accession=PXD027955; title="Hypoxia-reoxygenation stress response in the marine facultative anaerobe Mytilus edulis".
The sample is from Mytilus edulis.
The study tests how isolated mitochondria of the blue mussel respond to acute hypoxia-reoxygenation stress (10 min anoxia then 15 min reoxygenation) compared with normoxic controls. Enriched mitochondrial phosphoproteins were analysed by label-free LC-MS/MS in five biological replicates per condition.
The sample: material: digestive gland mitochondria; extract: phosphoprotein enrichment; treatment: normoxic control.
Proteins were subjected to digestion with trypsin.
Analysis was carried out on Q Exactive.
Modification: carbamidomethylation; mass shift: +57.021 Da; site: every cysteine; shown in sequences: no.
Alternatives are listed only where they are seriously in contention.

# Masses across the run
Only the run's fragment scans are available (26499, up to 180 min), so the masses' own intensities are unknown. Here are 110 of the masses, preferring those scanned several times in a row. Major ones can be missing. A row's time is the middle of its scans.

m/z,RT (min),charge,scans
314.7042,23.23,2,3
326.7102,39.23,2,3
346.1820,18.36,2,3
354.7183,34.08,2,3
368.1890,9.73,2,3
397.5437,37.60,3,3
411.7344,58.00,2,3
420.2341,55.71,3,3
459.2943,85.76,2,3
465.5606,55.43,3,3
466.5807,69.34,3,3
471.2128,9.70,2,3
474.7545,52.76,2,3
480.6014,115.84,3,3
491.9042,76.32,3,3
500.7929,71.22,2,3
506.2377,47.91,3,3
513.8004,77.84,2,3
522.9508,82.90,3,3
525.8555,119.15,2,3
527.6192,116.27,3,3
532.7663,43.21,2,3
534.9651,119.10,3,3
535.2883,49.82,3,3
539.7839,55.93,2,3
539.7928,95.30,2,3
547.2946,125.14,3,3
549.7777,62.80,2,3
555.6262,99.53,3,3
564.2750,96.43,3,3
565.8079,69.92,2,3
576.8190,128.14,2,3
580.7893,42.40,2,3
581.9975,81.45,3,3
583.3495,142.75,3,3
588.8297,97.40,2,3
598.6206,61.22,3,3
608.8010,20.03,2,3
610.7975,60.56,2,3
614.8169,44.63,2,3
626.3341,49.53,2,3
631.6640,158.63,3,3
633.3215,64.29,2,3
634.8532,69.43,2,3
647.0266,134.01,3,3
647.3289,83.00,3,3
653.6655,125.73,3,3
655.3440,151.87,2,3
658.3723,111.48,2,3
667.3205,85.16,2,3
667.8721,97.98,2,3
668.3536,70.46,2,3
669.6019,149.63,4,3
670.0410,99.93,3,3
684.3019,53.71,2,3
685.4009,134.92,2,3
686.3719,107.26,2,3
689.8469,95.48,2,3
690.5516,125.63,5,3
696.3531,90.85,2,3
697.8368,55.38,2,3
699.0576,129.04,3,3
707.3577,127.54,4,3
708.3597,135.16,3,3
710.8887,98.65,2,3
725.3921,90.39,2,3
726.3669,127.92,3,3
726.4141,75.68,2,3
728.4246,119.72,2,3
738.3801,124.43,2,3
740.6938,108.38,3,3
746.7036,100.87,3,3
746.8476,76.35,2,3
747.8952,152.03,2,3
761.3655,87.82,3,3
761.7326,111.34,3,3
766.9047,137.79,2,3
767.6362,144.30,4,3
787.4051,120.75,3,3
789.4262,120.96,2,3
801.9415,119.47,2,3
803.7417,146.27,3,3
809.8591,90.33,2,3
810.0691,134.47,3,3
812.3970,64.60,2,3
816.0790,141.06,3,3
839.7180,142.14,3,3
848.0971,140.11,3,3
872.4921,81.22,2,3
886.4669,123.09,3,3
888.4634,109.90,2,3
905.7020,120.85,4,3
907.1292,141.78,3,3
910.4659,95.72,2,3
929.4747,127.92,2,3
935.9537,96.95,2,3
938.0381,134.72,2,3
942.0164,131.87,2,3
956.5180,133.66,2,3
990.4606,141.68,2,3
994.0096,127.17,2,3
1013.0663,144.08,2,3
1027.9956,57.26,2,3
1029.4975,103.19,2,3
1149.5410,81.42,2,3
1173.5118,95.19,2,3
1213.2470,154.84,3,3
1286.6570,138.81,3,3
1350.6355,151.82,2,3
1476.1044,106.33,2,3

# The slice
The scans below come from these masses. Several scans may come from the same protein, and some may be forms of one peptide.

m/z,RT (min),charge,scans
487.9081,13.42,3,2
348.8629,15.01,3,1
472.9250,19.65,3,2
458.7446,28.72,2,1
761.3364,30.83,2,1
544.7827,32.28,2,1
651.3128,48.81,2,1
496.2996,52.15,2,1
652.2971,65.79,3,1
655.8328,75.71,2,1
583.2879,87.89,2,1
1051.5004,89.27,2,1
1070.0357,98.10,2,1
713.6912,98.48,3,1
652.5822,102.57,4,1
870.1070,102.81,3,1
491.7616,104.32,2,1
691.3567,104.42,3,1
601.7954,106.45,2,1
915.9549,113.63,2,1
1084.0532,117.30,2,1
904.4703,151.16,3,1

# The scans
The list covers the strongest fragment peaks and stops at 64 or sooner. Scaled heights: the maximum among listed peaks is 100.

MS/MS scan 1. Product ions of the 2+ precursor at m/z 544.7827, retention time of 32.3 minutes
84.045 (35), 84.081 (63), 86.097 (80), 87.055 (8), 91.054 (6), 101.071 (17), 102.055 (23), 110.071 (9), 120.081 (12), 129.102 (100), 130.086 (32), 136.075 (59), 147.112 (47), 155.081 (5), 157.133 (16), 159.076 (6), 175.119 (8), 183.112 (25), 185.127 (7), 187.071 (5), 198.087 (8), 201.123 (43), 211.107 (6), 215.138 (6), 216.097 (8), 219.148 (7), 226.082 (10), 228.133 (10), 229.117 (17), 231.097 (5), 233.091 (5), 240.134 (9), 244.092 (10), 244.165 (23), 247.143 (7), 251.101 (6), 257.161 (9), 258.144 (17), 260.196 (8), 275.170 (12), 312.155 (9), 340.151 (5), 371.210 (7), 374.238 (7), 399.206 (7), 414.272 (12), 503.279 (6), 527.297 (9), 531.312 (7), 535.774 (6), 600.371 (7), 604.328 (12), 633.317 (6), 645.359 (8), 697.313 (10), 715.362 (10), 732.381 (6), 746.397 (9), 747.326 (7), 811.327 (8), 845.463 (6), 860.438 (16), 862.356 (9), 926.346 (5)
Top hit: EVNTNAEALK (good)
Source protein: V-type proton ATPase subunit a (MEDL_43983, A0A8S3TBN6)
Annotation:
* 84.045 = imm. E-18
* 84.081 = imm. K-17
* 86.097 = imm. L/I
* 87.055 = imm. N
* 102.055 = a1
* 129.102 = y1-18
* 130.086 = y1-17
* 147.112 = y1
* 201.123 = a2
* 211.107 = b2-18
* 229.117 = b2
* 260.196 = y2
* 531.312 = y5
* 535.774 = p-18(2+)
* 645.359 = y6
* 746.397 = y7
* 860.438 = y8
Looks chimeric with: QDIQTEVQK (2+), giving b2 244.092, y2 275.170, y3 374.238, y4 503.279, y5 604.328, y6 732.381

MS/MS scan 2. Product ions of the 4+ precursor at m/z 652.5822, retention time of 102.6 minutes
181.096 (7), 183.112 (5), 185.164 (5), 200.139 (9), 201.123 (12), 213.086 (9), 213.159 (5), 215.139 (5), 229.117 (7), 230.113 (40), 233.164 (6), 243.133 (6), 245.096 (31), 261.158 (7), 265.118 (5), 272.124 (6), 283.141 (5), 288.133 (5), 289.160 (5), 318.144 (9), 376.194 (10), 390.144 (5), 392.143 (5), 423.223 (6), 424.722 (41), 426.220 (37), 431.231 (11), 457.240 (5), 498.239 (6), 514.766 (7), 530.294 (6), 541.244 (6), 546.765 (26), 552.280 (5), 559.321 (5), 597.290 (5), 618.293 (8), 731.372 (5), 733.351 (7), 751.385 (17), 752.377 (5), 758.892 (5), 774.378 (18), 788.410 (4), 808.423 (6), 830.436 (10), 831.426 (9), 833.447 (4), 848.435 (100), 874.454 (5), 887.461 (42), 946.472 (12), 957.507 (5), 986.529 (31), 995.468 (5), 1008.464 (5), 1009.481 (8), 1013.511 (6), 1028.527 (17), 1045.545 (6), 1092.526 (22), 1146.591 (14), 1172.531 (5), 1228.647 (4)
Top hit: GVGDKPGYLVIEWTPM[Oxidation]PPIDHGGR (firm)
Source protein: NRCAM (MEDL_4160, A0A8S3Q1P9)
Annotation:
* 185.164 = internal LV-28
* 201.123 = internal ID-28
* 213.159 = internal LV
* 215.139 = internal IE-28
* 229.117 = internal ID
* 243.133 = internal IE
* 245.096 = internal PM[Oxidation]
* 272.124 = internal VGD
* 288.133 = internal WT
* 289.160 = y3
* 318.144 = internal PGY
* 376.194 = y7(2+)
* 423.223 = internal PPID
* 424.722 = y8(2+)
* 426.220 = y4
* 431.231 = internal PGYL
* 457.240 = b5
* 498.239 = y9(2+)
* 514.766 = y10-64(2+)
* 530.294 = internal PGYLV
* 541.244 = y5
* 546.765 = y10(2+)
* 552.280 = internal PM[Oxidation]PPI
* 597.290 = y11(2+)
* 751.385 = y7
* 774.378 = b8
* 848.435 = y8
* 887.461 = b9
* 986.529 = b10
* 995.468 = y9
* 1028.527 = y10-64
* 1092.526 = y10
* 1228.647 = b12

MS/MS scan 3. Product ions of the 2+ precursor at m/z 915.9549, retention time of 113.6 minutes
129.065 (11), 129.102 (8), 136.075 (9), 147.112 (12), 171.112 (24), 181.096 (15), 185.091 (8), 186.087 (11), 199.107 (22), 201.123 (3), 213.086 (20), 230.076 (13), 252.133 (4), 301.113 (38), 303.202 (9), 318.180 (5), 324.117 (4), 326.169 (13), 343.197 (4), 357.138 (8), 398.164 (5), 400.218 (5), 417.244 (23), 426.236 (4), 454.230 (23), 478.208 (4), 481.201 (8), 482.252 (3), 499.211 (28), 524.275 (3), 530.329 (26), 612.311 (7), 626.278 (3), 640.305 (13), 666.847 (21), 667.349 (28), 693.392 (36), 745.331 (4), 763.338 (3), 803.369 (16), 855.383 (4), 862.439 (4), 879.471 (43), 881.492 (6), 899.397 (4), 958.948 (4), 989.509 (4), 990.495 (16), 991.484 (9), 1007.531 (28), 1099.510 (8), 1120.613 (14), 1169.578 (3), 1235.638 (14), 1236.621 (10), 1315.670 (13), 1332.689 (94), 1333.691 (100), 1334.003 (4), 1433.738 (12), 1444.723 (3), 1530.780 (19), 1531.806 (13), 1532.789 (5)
Top hit: AGGDPTPDIQWYINGVK (firm)
Source protein: NRCAM (MEDL_4160, A0A8S3Q1P9)
Annotation:
* 129.065 = b2
* 129.102 = y1-18
* 136.075 = imm. Y
* 147.112 = y1
* 171.112 = internal PT-28
* 181.096 = internal PT-18
* 185.091 = internal DP-28
* 186.087 = b3
* 199.107 = internal PT
* 213.086 = internal DP
* 230.076 = internal GGD
* 301.113 = b4
* 303.202 = y3
* 326.169 = internal PDI
* 398.164 = b5
* 400.218 = y4-17
* 417.244 = y4
* 454.230 = internal PDIQ
* 478.208 = internal QWY
* 481.201 = b6-18
* 499.211 = b6
* 530.329 = y5
* 640.305 = internal PDIQW
* 666.847 = y11(2+)
* 667.349 = y11(2+) 13C
* 693.392 = y6
* 803.369 = internal PDIQWY
* 862.439 = y7-17
* 879.471 = y7
* 990.495 = y8-17
* 1007.531 = y8
* 1120.613 = y9
* 1235.638 = y10
* 1315.670 = y11-17
* 1332.689 = y11
* 1333.691 = y11 13C
* 1433.738 = y12
* 1530.780 = y13

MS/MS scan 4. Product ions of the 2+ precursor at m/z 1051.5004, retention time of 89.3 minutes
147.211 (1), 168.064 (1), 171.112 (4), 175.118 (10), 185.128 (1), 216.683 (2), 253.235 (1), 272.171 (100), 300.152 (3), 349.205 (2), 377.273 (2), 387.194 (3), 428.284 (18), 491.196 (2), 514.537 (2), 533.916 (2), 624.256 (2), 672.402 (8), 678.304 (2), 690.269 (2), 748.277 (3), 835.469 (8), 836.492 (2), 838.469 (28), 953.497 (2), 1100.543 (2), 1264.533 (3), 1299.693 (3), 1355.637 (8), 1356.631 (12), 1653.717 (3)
Top hit: GLELGQM[Oxidation]QEM[Oxidation]DPQIIDPR (good)
Source protein: NRCAM (MEDL_4160, A0A8S3Q1P9)
Annotation:
* 171.112 = b2
* 175.118 = y1
* 272.171 = y2
* 300.152 = b3
* 387.194 = y3
* 838.469 = y7
* 953.497 = y8
* 1100.543 = y9
* 1264.533 = b11

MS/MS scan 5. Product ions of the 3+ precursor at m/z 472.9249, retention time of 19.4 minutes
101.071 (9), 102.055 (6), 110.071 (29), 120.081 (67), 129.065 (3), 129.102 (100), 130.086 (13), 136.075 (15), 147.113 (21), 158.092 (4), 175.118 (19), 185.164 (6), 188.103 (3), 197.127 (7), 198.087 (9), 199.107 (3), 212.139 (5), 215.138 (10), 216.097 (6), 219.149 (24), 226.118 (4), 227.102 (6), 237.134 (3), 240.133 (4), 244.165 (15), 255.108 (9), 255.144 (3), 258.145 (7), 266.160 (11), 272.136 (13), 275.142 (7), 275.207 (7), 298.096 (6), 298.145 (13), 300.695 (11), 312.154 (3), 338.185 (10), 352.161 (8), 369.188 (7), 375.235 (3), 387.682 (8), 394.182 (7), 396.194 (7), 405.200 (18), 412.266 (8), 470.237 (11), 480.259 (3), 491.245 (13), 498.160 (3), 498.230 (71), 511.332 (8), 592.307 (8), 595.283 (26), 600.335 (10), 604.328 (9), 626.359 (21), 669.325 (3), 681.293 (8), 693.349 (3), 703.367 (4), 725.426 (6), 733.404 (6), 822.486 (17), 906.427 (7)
Top hit: DRPEPPVDVHKK (firm)
Source protein: NRCAM (MEDL_4160, A0A8S3Q1P9)
Annotation:
* 102.055 = imm. E
* 110.071 = imm. H
* 129.102 = y1-18
* 130.086 = y1-17
* 147.113 = y1
* 255.108 = b2-17
* 272.136 = b2
* 275.207 = y2
* 298.145 = b5(2+)
* 312.154 = internal PVD
* 352.161 = b3-17
* 369.188 = b3
* 412.266 = y3
* 470.237 = a4
* 480.259 = internal RPEP
* 498.230 = b4
* 511.332 = y4
* 595.283 = b5
* 626.359 = y5
* 725.426 = y6
* 822.486 = y7
* 906.427 = b8

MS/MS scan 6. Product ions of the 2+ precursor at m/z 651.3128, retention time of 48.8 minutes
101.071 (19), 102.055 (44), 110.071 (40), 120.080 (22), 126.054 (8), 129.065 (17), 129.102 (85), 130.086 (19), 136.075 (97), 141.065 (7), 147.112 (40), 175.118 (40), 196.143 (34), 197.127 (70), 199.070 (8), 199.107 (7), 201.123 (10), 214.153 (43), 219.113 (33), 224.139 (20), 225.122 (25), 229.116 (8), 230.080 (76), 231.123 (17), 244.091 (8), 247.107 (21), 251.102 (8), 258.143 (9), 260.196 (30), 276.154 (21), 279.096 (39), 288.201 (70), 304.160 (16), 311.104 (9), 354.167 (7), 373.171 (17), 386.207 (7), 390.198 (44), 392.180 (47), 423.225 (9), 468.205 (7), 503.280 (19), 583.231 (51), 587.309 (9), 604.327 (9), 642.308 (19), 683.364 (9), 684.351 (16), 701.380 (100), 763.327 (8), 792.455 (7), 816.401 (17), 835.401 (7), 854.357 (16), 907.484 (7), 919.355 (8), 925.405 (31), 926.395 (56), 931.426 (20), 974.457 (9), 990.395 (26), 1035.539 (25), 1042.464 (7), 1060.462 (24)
Top hit: QLEDDPTLNEK (firm)
Source protein: Sodium/hydrogen exchanger (MEDL_45495, A0A8S3TGW1)
Annotation:
* 101.071 = a1
* 102.055 = imm. E
* 129.102 = y1-18
* 130.086 = y1-17
* 147.112 = y1
* 214.153 = a2
* 224.139 = b2-18
* 225.122 = b2-17
* 258.143 = y2-18
* 276.154 = y2
* 354.167 = b3-17
* 373.171 = y3-17
* 390.198 = y3
* 468.205 = b4-18
* 503.280 = y4
* 583.231 = b5-18
* 604.327 = y5
* 642.308 = p-18(2+)
* 683.364 = y6-18
* 684.351 = y6-17
* 701.380 = y6
* 816.401 = y7
* 931.426 = y8
* 1042.464 = y9-18

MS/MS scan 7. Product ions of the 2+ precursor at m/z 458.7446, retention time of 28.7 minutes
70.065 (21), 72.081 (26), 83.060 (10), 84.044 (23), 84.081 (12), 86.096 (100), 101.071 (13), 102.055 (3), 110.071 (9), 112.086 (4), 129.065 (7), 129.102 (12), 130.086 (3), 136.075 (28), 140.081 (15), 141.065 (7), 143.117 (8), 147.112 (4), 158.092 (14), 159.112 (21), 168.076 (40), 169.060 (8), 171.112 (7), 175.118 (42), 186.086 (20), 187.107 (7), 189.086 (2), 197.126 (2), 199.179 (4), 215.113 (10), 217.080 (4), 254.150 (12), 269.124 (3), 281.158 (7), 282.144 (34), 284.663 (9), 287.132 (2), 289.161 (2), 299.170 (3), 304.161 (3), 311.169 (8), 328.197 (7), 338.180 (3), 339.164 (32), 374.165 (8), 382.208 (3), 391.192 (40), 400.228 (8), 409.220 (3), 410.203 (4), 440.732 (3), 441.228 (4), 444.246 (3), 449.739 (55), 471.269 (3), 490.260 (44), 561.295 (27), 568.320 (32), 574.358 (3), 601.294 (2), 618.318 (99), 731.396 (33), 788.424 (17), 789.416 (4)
Top hit: QGLGAVSER (firm)
Source protein: V-type proton ATPase subunit a (MEDL_43983, A0A8S3TBN6)
Annotation:
* 72.081 = imm. V
* 84.044 = imm. E-18
* 86.096 = imm. L/I
* 101.071 = a1
* 102.055 = imm. E
* 112.086 = imm. R-17
* 129.065 = internal GA
* 143.117 = internal GL-28
* 158.092 = a2
* 159.112 = internal VS-28
* 168.076 = b2-18
* 169.060 = b2-17
* 171.112 = internal GL
* 175.118 = y1
* 186.086 = b2
* 187.107 = internal VS
* 189.086 = internal SE-28
* 217.080 = internal SE
* 282.144 = b3-17
* 287.132 = y2-17
* 299.170 = b3
* 304.161 = y2
* 338.180 = b4-18
* 339.164 = b4-17
* 374.165 = y3-17
* 391.192 = y3
* 409.220 = b5-18
* 410.203 = b5-17
* 449.739 = p-18(2+)
* 490.260 = y4
* 561.295 = y5
* 601.294 = y6-17
* 618.318 = y6
* 731.396 = y7
* 788.424 = y8

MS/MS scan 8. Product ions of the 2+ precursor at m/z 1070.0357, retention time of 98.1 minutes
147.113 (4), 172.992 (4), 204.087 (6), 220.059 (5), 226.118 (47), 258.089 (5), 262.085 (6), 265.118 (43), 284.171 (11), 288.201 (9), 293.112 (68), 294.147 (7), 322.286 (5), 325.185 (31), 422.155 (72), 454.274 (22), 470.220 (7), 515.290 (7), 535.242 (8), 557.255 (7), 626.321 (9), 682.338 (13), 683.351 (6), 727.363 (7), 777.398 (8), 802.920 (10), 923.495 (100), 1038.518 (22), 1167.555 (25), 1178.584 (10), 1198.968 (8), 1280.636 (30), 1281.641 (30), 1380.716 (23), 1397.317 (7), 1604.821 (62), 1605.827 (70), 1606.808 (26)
Top hit: YEEIPQVLEDPVTGDGIHK (firm)
Source protein: V-type proton ATPase subunit a (MEDL_43983, A0A8S3TBN6)
Annotation:
* 147.113 = y1
* 226.118 = internal PQ
* 265.118 = a2
* 284.171 = y2
* 293.112 = b2
* 325.185 = internal PQV
* 422.155 = b3
* 454.274 = y4
* 470.220 = internal PVTGD
* 535.242 = b4
* 626.321 = y6
* 682.338 = internal PQVLED
* 727.363 = y7
* 802.920 = y15(2+)
* 923.495 = y9
* 1038.518 = y10
* 1167.555 = y11
* 1280.636 = y12
* 1281.641 = y12 13C
* 1604.821 = y15
* 1605.827 = y15 13C

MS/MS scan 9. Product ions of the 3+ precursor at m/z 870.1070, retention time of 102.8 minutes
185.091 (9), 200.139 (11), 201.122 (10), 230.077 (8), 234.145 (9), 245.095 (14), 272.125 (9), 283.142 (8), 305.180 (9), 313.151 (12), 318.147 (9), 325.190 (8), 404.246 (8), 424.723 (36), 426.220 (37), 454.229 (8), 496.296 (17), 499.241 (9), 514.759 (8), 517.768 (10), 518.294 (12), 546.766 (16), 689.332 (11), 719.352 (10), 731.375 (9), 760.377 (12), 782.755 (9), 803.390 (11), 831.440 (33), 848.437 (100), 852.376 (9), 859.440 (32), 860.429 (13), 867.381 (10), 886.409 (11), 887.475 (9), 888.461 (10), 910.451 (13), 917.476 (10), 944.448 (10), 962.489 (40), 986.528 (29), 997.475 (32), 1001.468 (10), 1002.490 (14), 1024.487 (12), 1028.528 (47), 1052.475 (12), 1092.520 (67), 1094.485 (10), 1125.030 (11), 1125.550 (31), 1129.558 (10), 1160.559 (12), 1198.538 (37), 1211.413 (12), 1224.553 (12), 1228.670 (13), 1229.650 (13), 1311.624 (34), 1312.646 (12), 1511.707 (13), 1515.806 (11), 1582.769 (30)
Top hit: GVGDKPGYLVIEWTPM[Oxidation]PPIDHGGR isolated at M+1 (good)
Source protein: NRCAM (MEDL_4160, A0A8S3Q1P9)
Annotation:
* 272.125 = internal VGD
* 318.147 = internal PGY
* 424.723 = y8(2+)
* 426.220 = y4
* 546.766 = y10(2+)
* 848.437 = y8
* 887.475 = b9
* 917.476 = y16(2+)
* 986.528 = b10
* 1028.528 = y10-64
* 1092.520 = y10
* 1228.670 = b12
* 1515.806 = b14

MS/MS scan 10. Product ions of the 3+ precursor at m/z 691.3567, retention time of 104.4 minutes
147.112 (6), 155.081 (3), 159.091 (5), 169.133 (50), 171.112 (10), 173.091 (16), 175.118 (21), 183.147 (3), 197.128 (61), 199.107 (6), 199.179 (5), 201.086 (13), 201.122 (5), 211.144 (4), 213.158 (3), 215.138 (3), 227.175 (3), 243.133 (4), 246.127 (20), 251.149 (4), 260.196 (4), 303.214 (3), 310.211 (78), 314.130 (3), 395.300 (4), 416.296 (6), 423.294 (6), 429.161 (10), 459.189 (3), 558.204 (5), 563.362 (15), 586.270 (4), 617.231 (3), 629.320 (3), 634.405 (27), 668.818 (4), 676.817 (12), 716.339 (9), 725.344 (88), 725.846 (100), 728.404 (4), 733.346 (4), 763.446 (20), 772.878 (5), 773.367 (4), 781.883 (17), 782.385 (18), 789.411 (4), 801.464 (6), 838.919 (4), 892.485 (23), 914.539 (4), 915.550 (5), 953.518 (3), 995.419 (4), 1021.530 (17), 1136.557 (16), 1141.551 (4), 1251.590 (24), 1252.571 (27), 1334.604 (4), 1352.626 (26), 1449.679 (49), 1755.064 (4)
Top hit: AEPVLLPTDDEEEAFLKR (firm)
Source protein: protein-serine/threonine phosphatase (MEDL_69111, A0A8S3VR28)
Annotation:
* 169.133 = internal PV-28
* 171.112 = internal PT-28
* 173.091 = a2
* 175.118 = y1
* 183.147 = internal LP-28
* 197.128 = internal PV
* 199.107 = internal PT
* 199.179 = internal LL-28
* 201.086 = b2
* 211.144 = internal LP
* 213.158 = internal VL
* 227.175 = internal LL
* 303.214 = y2
* 310.211 = internal PVL
* 416.296 = y3
* 423.294 = internal PVLL
* 429.161 = internal PTDD
* 558.204 = internal PTDDE
* 563.362 = y4
* 634.405 = y5
* 676.817 = y11(2+)
* 716.339 = y12-18(2+)
* 725.344 = y12(2+)
* 725.846 = y12(2+) 13C
* 763.446 = y6
* 772.878 = y13-18(2+)
* 773.367 = y13-17(2+)
* 781.883 = y13(2+)
* 782.385 = y13(2+) 13C
* 892.485 = y7
* 1021.530 = y8
* 1136.557 = y9
* 1251.590 = y10
* 1334.604 = y11-18
* 1352.626 = y11
* 1449.679 = y12

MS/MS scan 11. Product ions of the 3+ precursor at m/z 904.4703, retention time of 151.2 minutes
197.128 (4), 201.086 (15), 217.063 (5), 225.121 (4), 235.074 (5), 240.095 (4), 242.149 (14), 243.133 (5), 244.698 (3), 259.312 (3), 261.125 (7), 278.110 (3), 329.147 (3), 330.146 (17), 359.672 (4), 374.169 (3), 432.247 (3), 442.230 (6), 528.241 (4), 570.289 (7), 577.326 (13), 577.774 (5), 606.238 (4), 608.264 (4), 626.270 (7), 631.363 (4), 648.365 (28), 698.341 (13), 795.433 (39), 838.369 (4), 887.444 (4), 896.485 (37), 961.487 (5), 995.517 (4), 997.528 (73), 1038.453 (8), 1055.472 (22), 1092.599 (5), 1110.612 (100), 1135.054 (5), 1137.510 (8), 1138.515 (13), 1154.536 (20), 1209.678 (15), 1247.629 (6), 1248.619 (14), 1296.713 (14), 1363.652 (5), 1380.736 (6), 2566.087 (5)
Top hit: not identified

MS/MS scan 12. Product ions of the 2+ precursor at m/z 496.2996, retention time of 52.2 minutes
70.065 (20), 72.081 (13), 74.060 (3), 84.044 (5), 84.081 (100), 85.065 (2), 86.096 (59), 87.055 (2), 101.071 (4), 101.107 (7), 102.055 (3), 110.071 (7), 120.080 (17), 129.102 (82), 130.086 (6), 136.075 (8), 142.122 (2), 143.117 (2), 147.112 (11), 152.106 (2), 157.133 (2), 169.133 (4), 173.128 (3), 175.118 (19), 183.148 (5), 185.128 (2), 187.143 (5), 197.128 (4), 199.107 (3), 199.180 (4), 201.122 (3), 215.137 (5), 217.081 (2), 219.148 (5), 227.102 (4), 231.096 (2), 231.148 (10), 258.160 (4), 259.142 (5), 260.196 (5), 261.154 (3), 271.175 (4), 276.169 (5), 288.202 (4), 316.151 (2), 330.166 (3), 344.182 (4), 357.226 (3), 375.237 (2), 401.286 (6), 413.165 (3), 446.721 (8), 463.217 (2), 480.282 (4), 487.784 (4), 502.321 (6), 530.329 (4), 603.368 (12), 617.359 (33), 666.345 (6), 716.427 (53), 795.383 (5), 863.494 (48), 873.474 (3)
Top hit: KFVSEILR (firm)
Source protein: V-type proton ATPase subunit a (MEDL_43983, A0A8S3TBN6)
Annotation:
* 72.081 = imm. V
* 84.044 = imm. E-18
* 84.081 = imm. K-17
* 86.096 = imm. L/I
* 101.107 = a1
* 102.055 = imm. E
* 120.080 = imm. F
* 175.118 = y1
* 217.081 = internal SE
* 258.160 = b2-18
* 259.142 = b2-17
* 271.175 = y2-17
* 276.169 = b2
* 288.202 = y2
* 316.151 = internal VSE
* 330.166 = internal SEI
* 357.226 = b3-18
* 375.237 = b3
* 401.286 = y3
* 463.217 = internal FVSE
* 487.784 = p-17(2+)
* 530.329 = y4
* 617.359 = y5
* 716.427 = y6
* 863.494 = y7

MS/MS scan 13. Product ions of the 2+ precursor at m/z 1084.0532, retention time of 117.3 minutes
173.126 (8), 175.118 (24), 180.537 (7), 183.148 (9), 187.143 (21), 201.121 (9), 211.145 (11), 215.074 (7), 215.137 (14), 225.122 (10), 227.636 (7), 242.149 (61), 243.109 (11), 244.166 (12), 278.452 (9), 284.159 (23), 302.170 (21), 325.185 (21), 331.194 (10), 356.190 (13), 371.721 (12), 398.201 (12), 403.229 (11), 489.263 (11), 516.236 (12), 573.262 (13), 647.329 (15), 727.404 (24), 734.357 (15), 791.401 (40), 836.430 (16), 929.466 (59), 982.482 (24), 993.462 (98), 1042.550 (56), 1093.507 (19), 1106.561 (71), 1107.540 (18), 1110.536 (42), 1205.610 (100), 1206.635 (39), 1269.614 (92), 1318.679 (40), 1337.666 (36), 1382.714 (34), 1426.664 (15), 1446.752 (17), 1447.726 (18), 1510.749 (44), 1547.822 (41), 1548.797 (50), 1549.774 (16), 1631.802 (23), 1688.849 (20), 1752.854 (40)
Top hit: TLSLGGQQLYISDLQM[Oxidation]IDR (firm)
Source protein: NRCAM (MEDL_4160, A0A8S3Q1P9)
Annotation:
* 175.118 = y1
* 187.143 = a2
* 215.137 = b2
* 243.109 = internal GGQ
* 284.159 = b3-18
* 302.170 = b3
* 356.190 = internal LGGQ
* 403.229 = y3
* 727.404 = y6-64
* 791.401 = y6
* 929.466 = y8-64
* 993.462 = y8
* 1042.550 = y9-64
* 1106.561 = y9
* 1205.610 = y10-64
* 1269.614 = y10
* 1446.752 = y12-64
* 1510.749 = y12
* 1688.849 = y15-64
* 1752.854 = y15

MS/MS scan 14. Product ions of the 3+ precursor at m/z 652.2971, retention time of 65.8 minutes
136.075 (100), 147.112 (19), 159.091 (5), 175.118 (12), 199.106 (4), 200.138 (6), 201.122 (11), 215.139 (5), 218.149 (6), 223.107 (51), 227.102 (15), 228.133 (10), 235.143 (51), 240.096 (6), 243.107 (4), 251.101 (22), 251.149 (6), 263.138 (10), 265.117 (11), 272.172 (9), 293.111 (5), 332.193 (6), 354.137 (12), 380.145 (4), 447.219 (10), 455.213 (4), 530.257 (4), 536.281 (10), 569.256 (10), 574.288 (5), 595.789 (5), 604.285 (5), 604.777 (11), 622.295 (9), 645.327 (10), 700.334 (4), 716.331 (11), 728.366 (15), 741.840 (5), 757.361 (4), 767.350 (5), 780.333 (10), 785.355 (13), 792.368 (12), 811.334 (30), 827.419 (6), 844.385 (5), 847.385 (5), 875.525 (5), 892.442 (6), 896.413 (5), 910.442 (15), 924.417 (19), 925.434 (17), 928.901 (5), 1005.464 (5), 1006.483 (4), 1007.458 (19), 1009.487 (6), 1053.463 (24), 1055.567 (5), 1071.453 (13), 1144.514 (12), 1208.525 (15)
Top hit: VYEQNLHYQWM[Oxidation]DNAK (firm)
Source protein: NADH dehydrogenase [ubiquinone] 1 beta subcomplex subunit 5, mitochondrial (MEDL_55364, A0A8S3UKI9)
Annotation:
* 136.075 = imm. Y
* 147.112 = y1
* 159.091 = imm. W
* 200.138 = y2-18
* 201.122 = y2-17
* 218.149 = y2
* 235.143 = a2
* 263.138 = b2
* 332.193 = y3
* 447.219 = y4
* 530.257 = y5-64
* 716.331 = y6-64
* 780.333 = y6
* 1007.458 = y8-64
* 1071.453 = y8
* 1144.514 = y9-64
* 1208.525 = y9

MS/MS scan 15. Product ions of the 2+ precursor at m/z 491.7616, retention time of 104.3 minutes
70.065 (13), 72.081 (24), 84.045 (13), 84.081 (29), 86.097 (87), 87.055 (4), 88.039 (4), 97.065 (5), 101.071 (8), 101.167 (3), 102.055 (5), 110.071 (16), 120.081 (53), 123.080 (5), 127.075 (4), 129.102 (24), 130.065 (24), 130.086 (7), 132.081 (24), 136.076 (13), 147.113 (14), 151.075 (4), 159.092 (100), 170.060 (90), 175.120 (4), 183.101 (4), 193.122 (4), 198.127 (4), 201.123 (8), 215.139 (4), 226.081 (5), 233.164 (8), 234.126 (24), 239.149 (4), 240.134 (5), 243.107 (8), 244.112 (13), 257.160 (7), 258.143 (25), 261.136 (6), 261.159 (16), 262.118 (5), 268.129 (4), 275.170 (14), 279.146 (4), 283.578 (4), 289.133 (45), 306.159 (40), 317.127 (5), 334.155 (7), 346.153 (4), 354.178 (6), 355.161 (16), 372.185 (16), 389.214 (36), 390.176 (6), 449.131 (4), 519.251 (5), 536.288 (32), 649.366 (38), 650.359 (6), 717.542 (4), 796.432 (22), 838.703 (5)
Top hit: WFLFNQK (firm)
Source protein: V-type proton ATPase subunit a (MEDL_43983, A0A8S3TBN6)
Annotation:
* 84.045 = imm. Q-17
* 84.081 = imm. K-17
* 86.097 = imm. L/I
* 87.055 = imm. N
* 101.071 = imm. Q
* 120.081 = imm. F
* 129.102 = y1-18
* 130.086 = y1-17
* 147.113 = y1
* 159.092 = imm. W
* 233.164 = internal FL-28
* 243.107 = internal NQ
* 257.160 = y2-18
* 258.143 = y2-17
* 261.159 = internal FL
* 262.118 = internal FN
* 275.170 = y2
* 306.159 = a2
* 334.155 = b2
* 372.185 = y3-17
* 389.214 = y3
* 390.176 = internal FNQ
* 519.251 = y4-17
* 536.288 = y4
* 649.366 = y5
* 796.432 = y6

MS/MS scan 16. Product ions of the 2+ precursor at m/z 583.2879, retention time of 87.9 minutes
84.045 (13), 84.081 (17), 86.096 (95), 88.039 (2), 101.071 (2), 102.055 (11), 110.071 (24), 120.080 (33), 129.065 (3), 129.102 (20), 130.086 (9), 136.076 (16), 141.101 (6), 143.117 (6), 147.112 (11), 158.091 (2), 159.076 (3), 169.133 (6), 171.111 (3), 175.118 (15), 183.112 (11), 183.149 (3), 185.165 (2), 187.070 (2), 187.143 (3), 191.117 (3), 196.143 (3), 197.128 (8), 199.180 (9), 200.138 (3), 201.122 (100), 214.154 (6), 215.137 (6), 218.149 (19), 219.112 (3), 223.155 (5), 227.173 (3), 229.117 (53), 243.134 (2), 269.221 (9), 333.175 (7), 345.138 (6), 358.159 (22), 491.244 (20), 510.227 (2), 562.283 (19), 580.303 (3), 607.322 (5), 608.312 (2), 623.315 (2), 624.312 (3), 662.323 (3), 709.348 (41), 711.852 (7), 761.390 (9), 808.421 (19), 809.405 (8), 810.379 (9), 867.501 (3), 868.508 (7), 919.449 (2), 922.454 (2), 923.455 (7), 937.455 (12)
Top hit: DLEVFAGTDAK (firm)
Source protein: NRCAM (MEDL_4160, A0A8S3Q1P9)
Annotation:
* 84.045 = imm. E-18
* 84.081 = imm. K-17
* 86.096 = imm. L/I
* 88.039 = a1
* 101.071 = internal AG-28
* 102.055 = imm. E
* 120.080 = imm. F
* 129.065 = internal AG
* 129.102 = y1-18
* 130.086 = y1-17
* 147.112 = y1
* 159.076 = internal GT
* 187.070 = internal DA
* 191.117 = internal FA-28
* 200.138 = y2-18
* 201.122 = a2
* 215.137 = internal LE-28
* 218.149 = y2
* 219.112 = internal FA
* 229.117 = b2
* 243.134 = internal LE
* 333.175 = y3
* 345.138 = internal AGTD
* 358.159 = b3
* 491.244 = y5
* 562.283 = y6
* 709.348 = y7
* 808.421 = y8
* 919.449 = y9-18
* 937.455 = y9

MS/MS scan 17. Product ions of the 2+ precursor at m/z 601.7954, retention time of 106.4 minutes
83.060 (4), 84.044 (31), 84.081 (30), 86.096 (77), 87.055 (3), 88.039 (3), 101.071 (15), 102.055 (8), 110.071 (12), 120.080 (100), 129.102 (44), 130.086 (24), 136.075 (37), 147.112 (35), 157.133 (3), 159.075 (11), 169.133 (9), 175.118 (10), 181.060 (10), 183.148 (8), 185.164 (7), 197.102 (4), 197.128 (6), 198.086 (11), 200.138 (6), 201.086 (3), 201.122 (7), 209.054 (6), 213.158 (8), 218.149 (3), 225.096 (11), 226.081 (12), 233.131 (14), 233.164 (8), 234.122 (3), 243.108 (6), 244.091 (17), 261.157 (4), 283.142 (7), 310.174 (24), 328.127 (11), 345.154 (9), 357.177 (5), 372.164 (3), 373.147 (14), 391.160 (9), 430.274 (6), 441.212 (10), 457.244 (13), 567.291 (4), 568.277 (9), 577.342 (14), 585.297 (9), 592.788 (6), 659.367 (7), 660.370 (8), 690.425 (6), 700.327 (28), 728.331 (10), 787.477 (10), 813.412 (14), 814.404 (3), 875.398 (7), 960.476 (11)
Top hit: QNFLDQFYK (firm)
Source protein: ECE (MEDL_6329, A0A8S3QAV0)
Annotation:
* 84.044 = imm. Q-17
* 84.081 = imm. K-17
* 86.096 = imm. L/I
* 87.055 = imm. N
* 88.039 = imm. D
* 101.071 = a1
* 120.080 = imm. F
* 129.102 = y1-18
* 130.086 = y1-17
* 136.075 = imm. Y
* 147.112 = y1
* 225.096 = b2-18
* 226.081 = b2-17
* 233.164 = internal FL-28
* 243.108 = b2
* 244.091 = internal DQ
* 261.157 = internal FL
* 310.174 = y2
* 357.177 = internal LDQ
* 372.164 = b3-18
* 373.147 = b3-17
* 391.160 = internal DQF
* 457.244 = y3
* 567.291 = y4-18
* 568.277 = y4-17
* 585.297 = y4
* 592.788 = p-18(2+)
* 700.327 = y5
* 728.331 = b6-18
* 813.412 = y6
* 875.398 = b7-18
* 960.476 = y7

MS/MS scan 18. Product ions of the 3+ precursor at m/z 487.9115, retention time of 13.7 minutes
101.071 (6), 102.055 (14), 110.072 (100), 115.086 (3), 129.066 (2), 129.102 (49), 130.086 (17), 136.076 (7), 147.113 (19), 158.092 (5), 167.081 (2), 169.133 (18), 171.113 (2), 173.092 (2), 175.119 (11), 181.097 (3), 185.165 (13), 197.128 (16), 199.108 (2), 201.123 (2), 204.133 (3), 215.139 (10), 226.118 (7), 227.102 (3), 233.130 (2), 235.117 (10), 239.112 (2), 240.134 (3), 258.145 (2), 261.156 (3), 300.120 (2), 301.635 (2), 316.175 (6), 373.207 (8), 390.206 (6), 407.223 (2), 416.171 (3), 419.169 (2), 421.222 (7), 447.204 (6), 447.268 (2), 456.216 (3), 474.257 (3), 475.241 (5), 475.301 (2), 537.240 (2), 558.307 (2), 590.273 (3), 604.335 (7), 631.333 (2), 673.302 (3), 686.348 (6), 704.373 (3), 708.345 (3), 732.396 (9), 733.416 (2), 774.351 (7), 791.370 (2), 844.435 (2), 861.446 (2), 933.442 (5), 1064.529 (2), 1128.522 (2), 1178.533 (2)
Top hit: HPVIEQHM[Oxidation]TPEK (firm)
Source protein: ELMO1 (MEDL_18396, A0A8S3R6S7)
Annotation:
* 101.071 = imm. Q
* 102.055 = imm. E
* 110.072 = imm. H
* 129.102 = y1-18
* 130.086 = y1-17
* 147.113 = y1
* 169.133 = internal PV-28
* 171.113 = internal TP-28
* 181.097 = internal TP-18
* 197.128 = internal PV
* 199.108 = internal TP
* 227.102 = internal PE
* 235.117 = b2
* 258.145 = y2-18
* 316.175 = b3-18
* 373.207 = y3
* 421.222 = b7(2+)
* 447.268 = b4
* 474.257 = y4
* 558.307 = b5-18
* 686.348 = b6-18
* 704.373 = b6
* 1064.529 = y9-64
* 1128.522 = y9

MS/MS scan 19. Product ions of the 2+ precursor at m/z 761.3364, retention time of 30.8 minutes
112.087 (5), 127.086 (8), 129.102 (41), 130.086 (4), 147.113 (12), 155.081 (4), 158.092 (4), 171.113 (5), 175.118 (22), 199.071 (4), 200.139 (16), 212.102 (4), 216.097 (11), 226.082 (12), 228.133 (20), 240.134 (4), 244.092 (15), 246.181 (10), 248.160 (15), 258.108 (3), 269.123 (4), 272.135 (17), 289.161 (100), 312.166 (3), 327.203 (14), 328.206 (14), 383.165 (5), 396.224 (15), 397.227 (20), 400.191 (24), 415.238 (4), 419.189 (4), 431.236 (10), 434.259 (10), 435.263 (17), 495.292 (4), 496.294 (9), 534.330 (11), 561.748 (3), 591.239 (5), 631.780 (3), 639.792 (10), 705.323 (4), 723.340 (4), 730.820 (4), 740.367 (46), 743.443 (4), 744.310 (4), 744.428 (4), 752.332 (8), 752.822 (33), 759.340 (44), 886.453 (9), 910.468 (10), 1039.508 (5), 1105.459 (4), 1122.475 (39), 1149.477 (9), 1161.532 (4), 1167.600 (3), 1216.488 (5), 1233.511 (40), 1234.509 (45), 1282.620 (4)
Top hit: NERPFDTSGNDNR (good)
Source protein: NRCAM (MEDL_4160, A0A8S3Q1P9)
Annotation:
* 112.087 = imm. R-17
* 158.092 = y1-17
* 175.118 = y1
* 216.097 = a2
* 226.082 = b2-18
* 244.092 = b2
* 272.135 = y2-17
* 289.161 = y2
* 383.165 = b3-17
* 400.191 = b3
* 561.748 = y10(2+)
* 639.792 = y11(2+)
* 752.332 = p-18(2+)
* 752.822 = p-17(2+)
* 759.340 = b6
* 1105.459 = y10-17
* 1122.475 = y10
* 1216.488 = b11-17
* 1233.511 = b11
* 1234.509 = b11 13C

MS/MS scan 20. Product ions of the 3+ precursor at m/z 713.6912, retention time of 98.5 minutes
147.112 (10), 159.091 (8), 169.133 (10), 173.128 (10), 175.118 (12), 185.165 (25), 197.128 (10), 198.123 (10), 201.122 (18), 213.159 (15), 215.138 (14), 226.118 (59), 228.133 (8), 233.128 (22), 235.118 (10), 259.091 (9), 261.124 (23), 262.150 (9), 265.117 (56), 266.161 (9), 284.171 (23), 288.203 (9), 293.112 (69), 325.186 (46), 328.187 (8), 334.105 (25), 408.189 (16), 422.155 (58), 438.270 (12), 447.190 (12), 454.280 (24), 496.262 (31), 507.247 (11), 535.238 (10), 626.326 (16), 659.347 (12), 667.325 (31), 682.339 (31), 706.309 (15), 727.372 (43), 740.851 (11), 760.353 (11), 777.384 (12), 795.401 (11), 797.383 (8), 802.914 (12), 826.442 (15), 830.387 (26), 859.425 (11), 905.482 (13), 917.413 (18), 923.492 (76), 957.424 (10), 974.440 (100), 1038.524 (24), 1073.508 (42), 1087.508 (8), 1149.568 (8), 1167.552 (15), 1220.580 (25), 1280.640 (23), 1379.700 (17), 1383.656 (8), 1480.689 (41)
Same neutral mass as scan 8, in a different charge state and at about the same time. The peaks in common include scan 8's y4, y6, y7, y9, y10, y11, y12 and y15(2+).
Top hit: YEEIPQVLEDPVTGDGIHK (firm)
Source protein: V-type proton ATPase subunit a (MEDL_43983, A0A8S3TBN6)
Annotation:
* 147.112 = y1
* 265.117 = a2
* 266.161 = y2-18
* 284.171 = y2
* 293.112 = b2
* 325.186 = internal PQV
* 422.155 = b3
* 438.270 = internal IPQV
* 454.280 = y4
* 507.247 = a4
* 535.238 = b4
* 626.326 = y6
* 682.339 = internal PQVLED
* 727.372 = y7
* 760.353 = b6
* 802.914 = y15(2+)
* 826.442 = y8
* 859.425 = b7
* 905.482 = y9-18
* 923.492 = y9
* 1038.524 = y10
* 1149.568 = y11-18
* 1167.552 = y11
* 1280.640 = y12
* 1379.700 = y13

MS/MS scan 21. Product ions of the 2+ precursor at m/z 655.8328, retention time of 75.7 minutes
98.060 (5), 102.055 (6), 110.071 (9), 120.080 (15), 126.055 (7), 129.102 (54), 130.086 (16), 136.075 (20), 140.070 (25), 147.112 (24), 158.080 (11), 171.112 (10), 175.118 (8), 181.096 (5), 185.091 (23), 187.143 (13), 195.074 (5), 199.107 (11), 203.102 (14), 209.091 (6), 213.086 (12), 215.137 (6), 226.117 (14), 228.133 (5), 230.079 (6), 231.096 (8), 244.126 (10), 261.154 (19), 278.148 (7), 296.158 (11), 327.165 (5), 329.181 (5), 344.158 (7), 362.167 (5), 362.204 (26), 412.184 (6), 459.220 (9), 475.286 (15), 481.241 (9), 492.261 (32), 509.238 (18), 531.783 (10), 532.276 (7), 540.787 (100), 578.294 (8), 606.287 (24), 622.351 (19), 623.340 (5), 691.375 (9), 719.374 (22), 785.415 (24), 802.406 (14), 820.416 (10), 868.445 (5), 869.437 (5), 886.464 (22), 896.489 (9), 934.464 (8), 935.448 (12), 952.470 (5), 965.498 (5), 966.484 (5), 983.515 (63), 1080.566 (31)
Top hit: ETPPTYFITNK (firm)
Source protein: V-type proton ATPase subunit a (MEDL_43983, A0A8S3TBN6)
Annotation:
* 102.055 = a1
* 120.080 = imm. F
* 129.102 = y1-18
* 130.086 = y1-17
* 136.075 = imm. Y
* 147.112 = y1
* 171.112 = internal TP-28
* 181.096 = internal TP-18
* 187.143 = internal IT-28
* 199.107 = internal TP
* 203.102 = a2
* 213.086 = b2-18
* 215.137 = internal IT
* 231.096 = b2
* 244.126 = y2-17
* 261.154 = y2
* 278.148 = internal TPP-18
* 296.158 = internal TPP
* 329.181 = internal ITN
* 344.158 = internal PTY-18
* 362.167 = internal PTY
* 362.204 = y3
* 412.184 = internal TYF
* 459.220 = internal PPTY
* 475.286 = y4
* 492.261 = y8(2+)
* 509.238 = internal PTYF
* 531.783 = y9-18(2+)
* 532.276 = y9-17(2+)
* 540.787 = y9(2+)
* 606.287 = internal PPTYF
* 622.351 = y5
* 719.374 = internal PPTYFI
* 785.415 = y6
* 868.445 = y7-18
* 869.437 = y7-17
* 886.464 = y7
* 965.498 = y8-18
* 966.484 = y8-17
* 983.515 = y8
* 1080.566 = y9

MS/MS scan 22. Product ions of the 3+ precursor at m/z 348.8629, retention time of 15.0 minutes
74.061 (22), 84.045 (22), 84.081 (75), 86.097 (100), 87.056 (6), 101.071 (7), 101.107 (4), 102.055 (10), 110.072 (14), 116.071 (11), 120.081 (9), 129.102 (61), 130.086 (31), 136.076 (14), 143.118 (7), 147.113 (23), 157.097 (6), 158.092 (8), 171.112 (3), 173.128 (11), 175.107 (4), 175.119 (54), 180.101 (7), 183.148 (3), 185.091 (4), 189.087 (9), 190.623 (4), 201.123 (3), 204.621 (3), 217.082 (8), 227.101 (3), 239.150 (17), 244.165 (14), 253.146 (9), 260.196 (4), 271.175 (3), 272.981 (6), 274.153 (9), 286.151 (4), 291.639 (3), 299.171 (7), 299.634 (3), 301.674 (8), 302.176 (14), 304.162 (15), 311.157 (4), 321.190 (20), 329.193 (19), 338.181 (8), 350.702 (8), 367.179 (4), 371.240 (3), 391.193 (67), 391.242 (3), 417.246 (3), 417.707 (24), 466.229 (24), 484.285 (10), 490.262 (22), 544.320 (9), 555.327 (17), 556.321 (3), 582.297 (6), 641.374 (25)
Compared with scan 7, the neutral mass is about 128.09 Da heavier. Recurring here: scan 7's y1, y2, y3 and y4.
Top hit: KQGLGAVSER (firm)
Source protein: V-type proton ATPase subunit a (MEDL_43983, A0A8S3TBN6)
Annotation:
* 84.045 = imm. E-18
* 84.081 = imm. K-17
* 86.097 = imm. L/I
* 101.071 = imm. Q
* 101.107 = a1
* 102.055 = imm. E
* 120.081 = b2-18(2+)
* 158.092 = y1-17
* 175.119 = y1
* 239.150 = b2-18
* 286.151 = y2-18
* 299.171 = internal QGL
* 304.162 = y2
* 391.193 = y3
* 484.285 = b5
* 490.262 = y4
* 555.327 = b6

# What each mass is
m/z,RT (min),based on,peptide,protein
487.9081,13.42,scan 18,HPVIEQHM[Oxidation]TPEK,ELMO1 (A0A8S3R6S7)
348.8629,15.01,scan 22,KQGLGAVSER,V-type proton ATPase subunit a (A0A8S3TBN6)
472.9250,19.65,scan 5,DRPEPPVDVHKK,NRCAM (A0A8S3Q1P9)
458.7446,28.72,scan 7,QGLGAVSER,V-type proton ATPase subunit a (A0A8S3TBN6)
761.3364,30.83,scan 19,NERPFDTSGNDNR,NRCAM (A0A8S3Q1P9)
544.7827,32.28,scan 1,EVNTNAEALK,V-type proton ATPase subunit a (A0A8S3TBN6)
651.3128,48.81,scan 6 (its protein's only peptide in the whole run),QLEDDPTLNEK,Sodium/hydrogen exchanger (A0A8S3TGW1) (rests on one peptide)
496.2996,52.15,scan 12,KFVSEILR,V-type proton ATPase subunit a (A0A8S3TBN6)
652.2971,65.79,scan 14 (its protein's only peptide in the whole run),VYEQNLHYQWM[Oxidation]DNAK,"NADH dehydrogenase [ubiquinone] 1 beta subcomplex subunit 5, mitochondrial (A0A8S3UKI9) (rests on one peptide)"
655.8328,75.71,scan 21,ETPPTYFITNK,V-type proton ATPase subunit a (A0A8S3TBN6)
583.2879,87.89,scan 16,DLEVFAGTDAK,NRCAM (A0A8S3Q1P9)
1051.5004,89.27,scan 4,GLELGQM[Oxidation]QEM[Oxidation]DPQIIDPR,NRCAM (A0A8S3Q1P9)
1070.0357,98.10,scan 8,YEEIPQVLEDPVTGDGIHK,V-type proton ATPase subunit a (A0A8S3TBN6)
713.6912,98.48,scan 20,YEEIPQVLEDPVTGDGIHK,V-type proton ATPase subunit a (A0A8S3TBN6)
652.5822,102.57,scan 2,GVGDKPGYLVIEWTPM[Oxidation]PPIDHGGR,NRCAM (A0A8S3Q1P9)
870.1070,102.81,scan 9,GVGDKPGYLVIEWTPM[Oxidation]PPIDHGGR isolated at M+1,NRCAM (A0A8S3Q1P9)
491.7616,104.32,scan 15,WFLFNQK,V-type proton ATPase subunit a (A0A8S3TBN6)
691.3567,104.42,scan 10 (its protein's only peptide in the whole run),AEPVLLPTDDEEEAFLKR,protein-serine/threonine phosphatase (A0A8S3VR28) (rests on one peptide)
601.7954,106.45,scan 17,QNFLDQFYK,ECE (A0A8S3QAV0)
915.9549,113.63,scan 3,AGGDPTPDIQWYINGVK,NRCAM (A0A8S3Q1P9)
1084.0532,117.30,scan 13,TLSLGGQQLYISDLQM[Oxidation]IDR,NRCAM (A0A8S3Q1P9)
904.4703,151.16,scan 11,unknown,-

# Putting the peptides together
- Scans 1, 7, 8, 12, 15, 20, 21 and 22: 7 peptides of V-type proton ATPase subunit a (MEDL_43983, A0A8S3TBN6). These scans cover residues 51-58, 111-120, 200-218, 351-361, 581-587 and 674-683 of its 715 residues.
- Scans 2, 3, 4, 5, 9, 13, 16 and 19: 7 peptides of NRCAM (MEDL_4160, A0A8S3Q1P9). These scans cover residues 68-80, 286-304, 356-372, 529-539, 615-626, 724-747 and 991-1008 of its 1204 residues.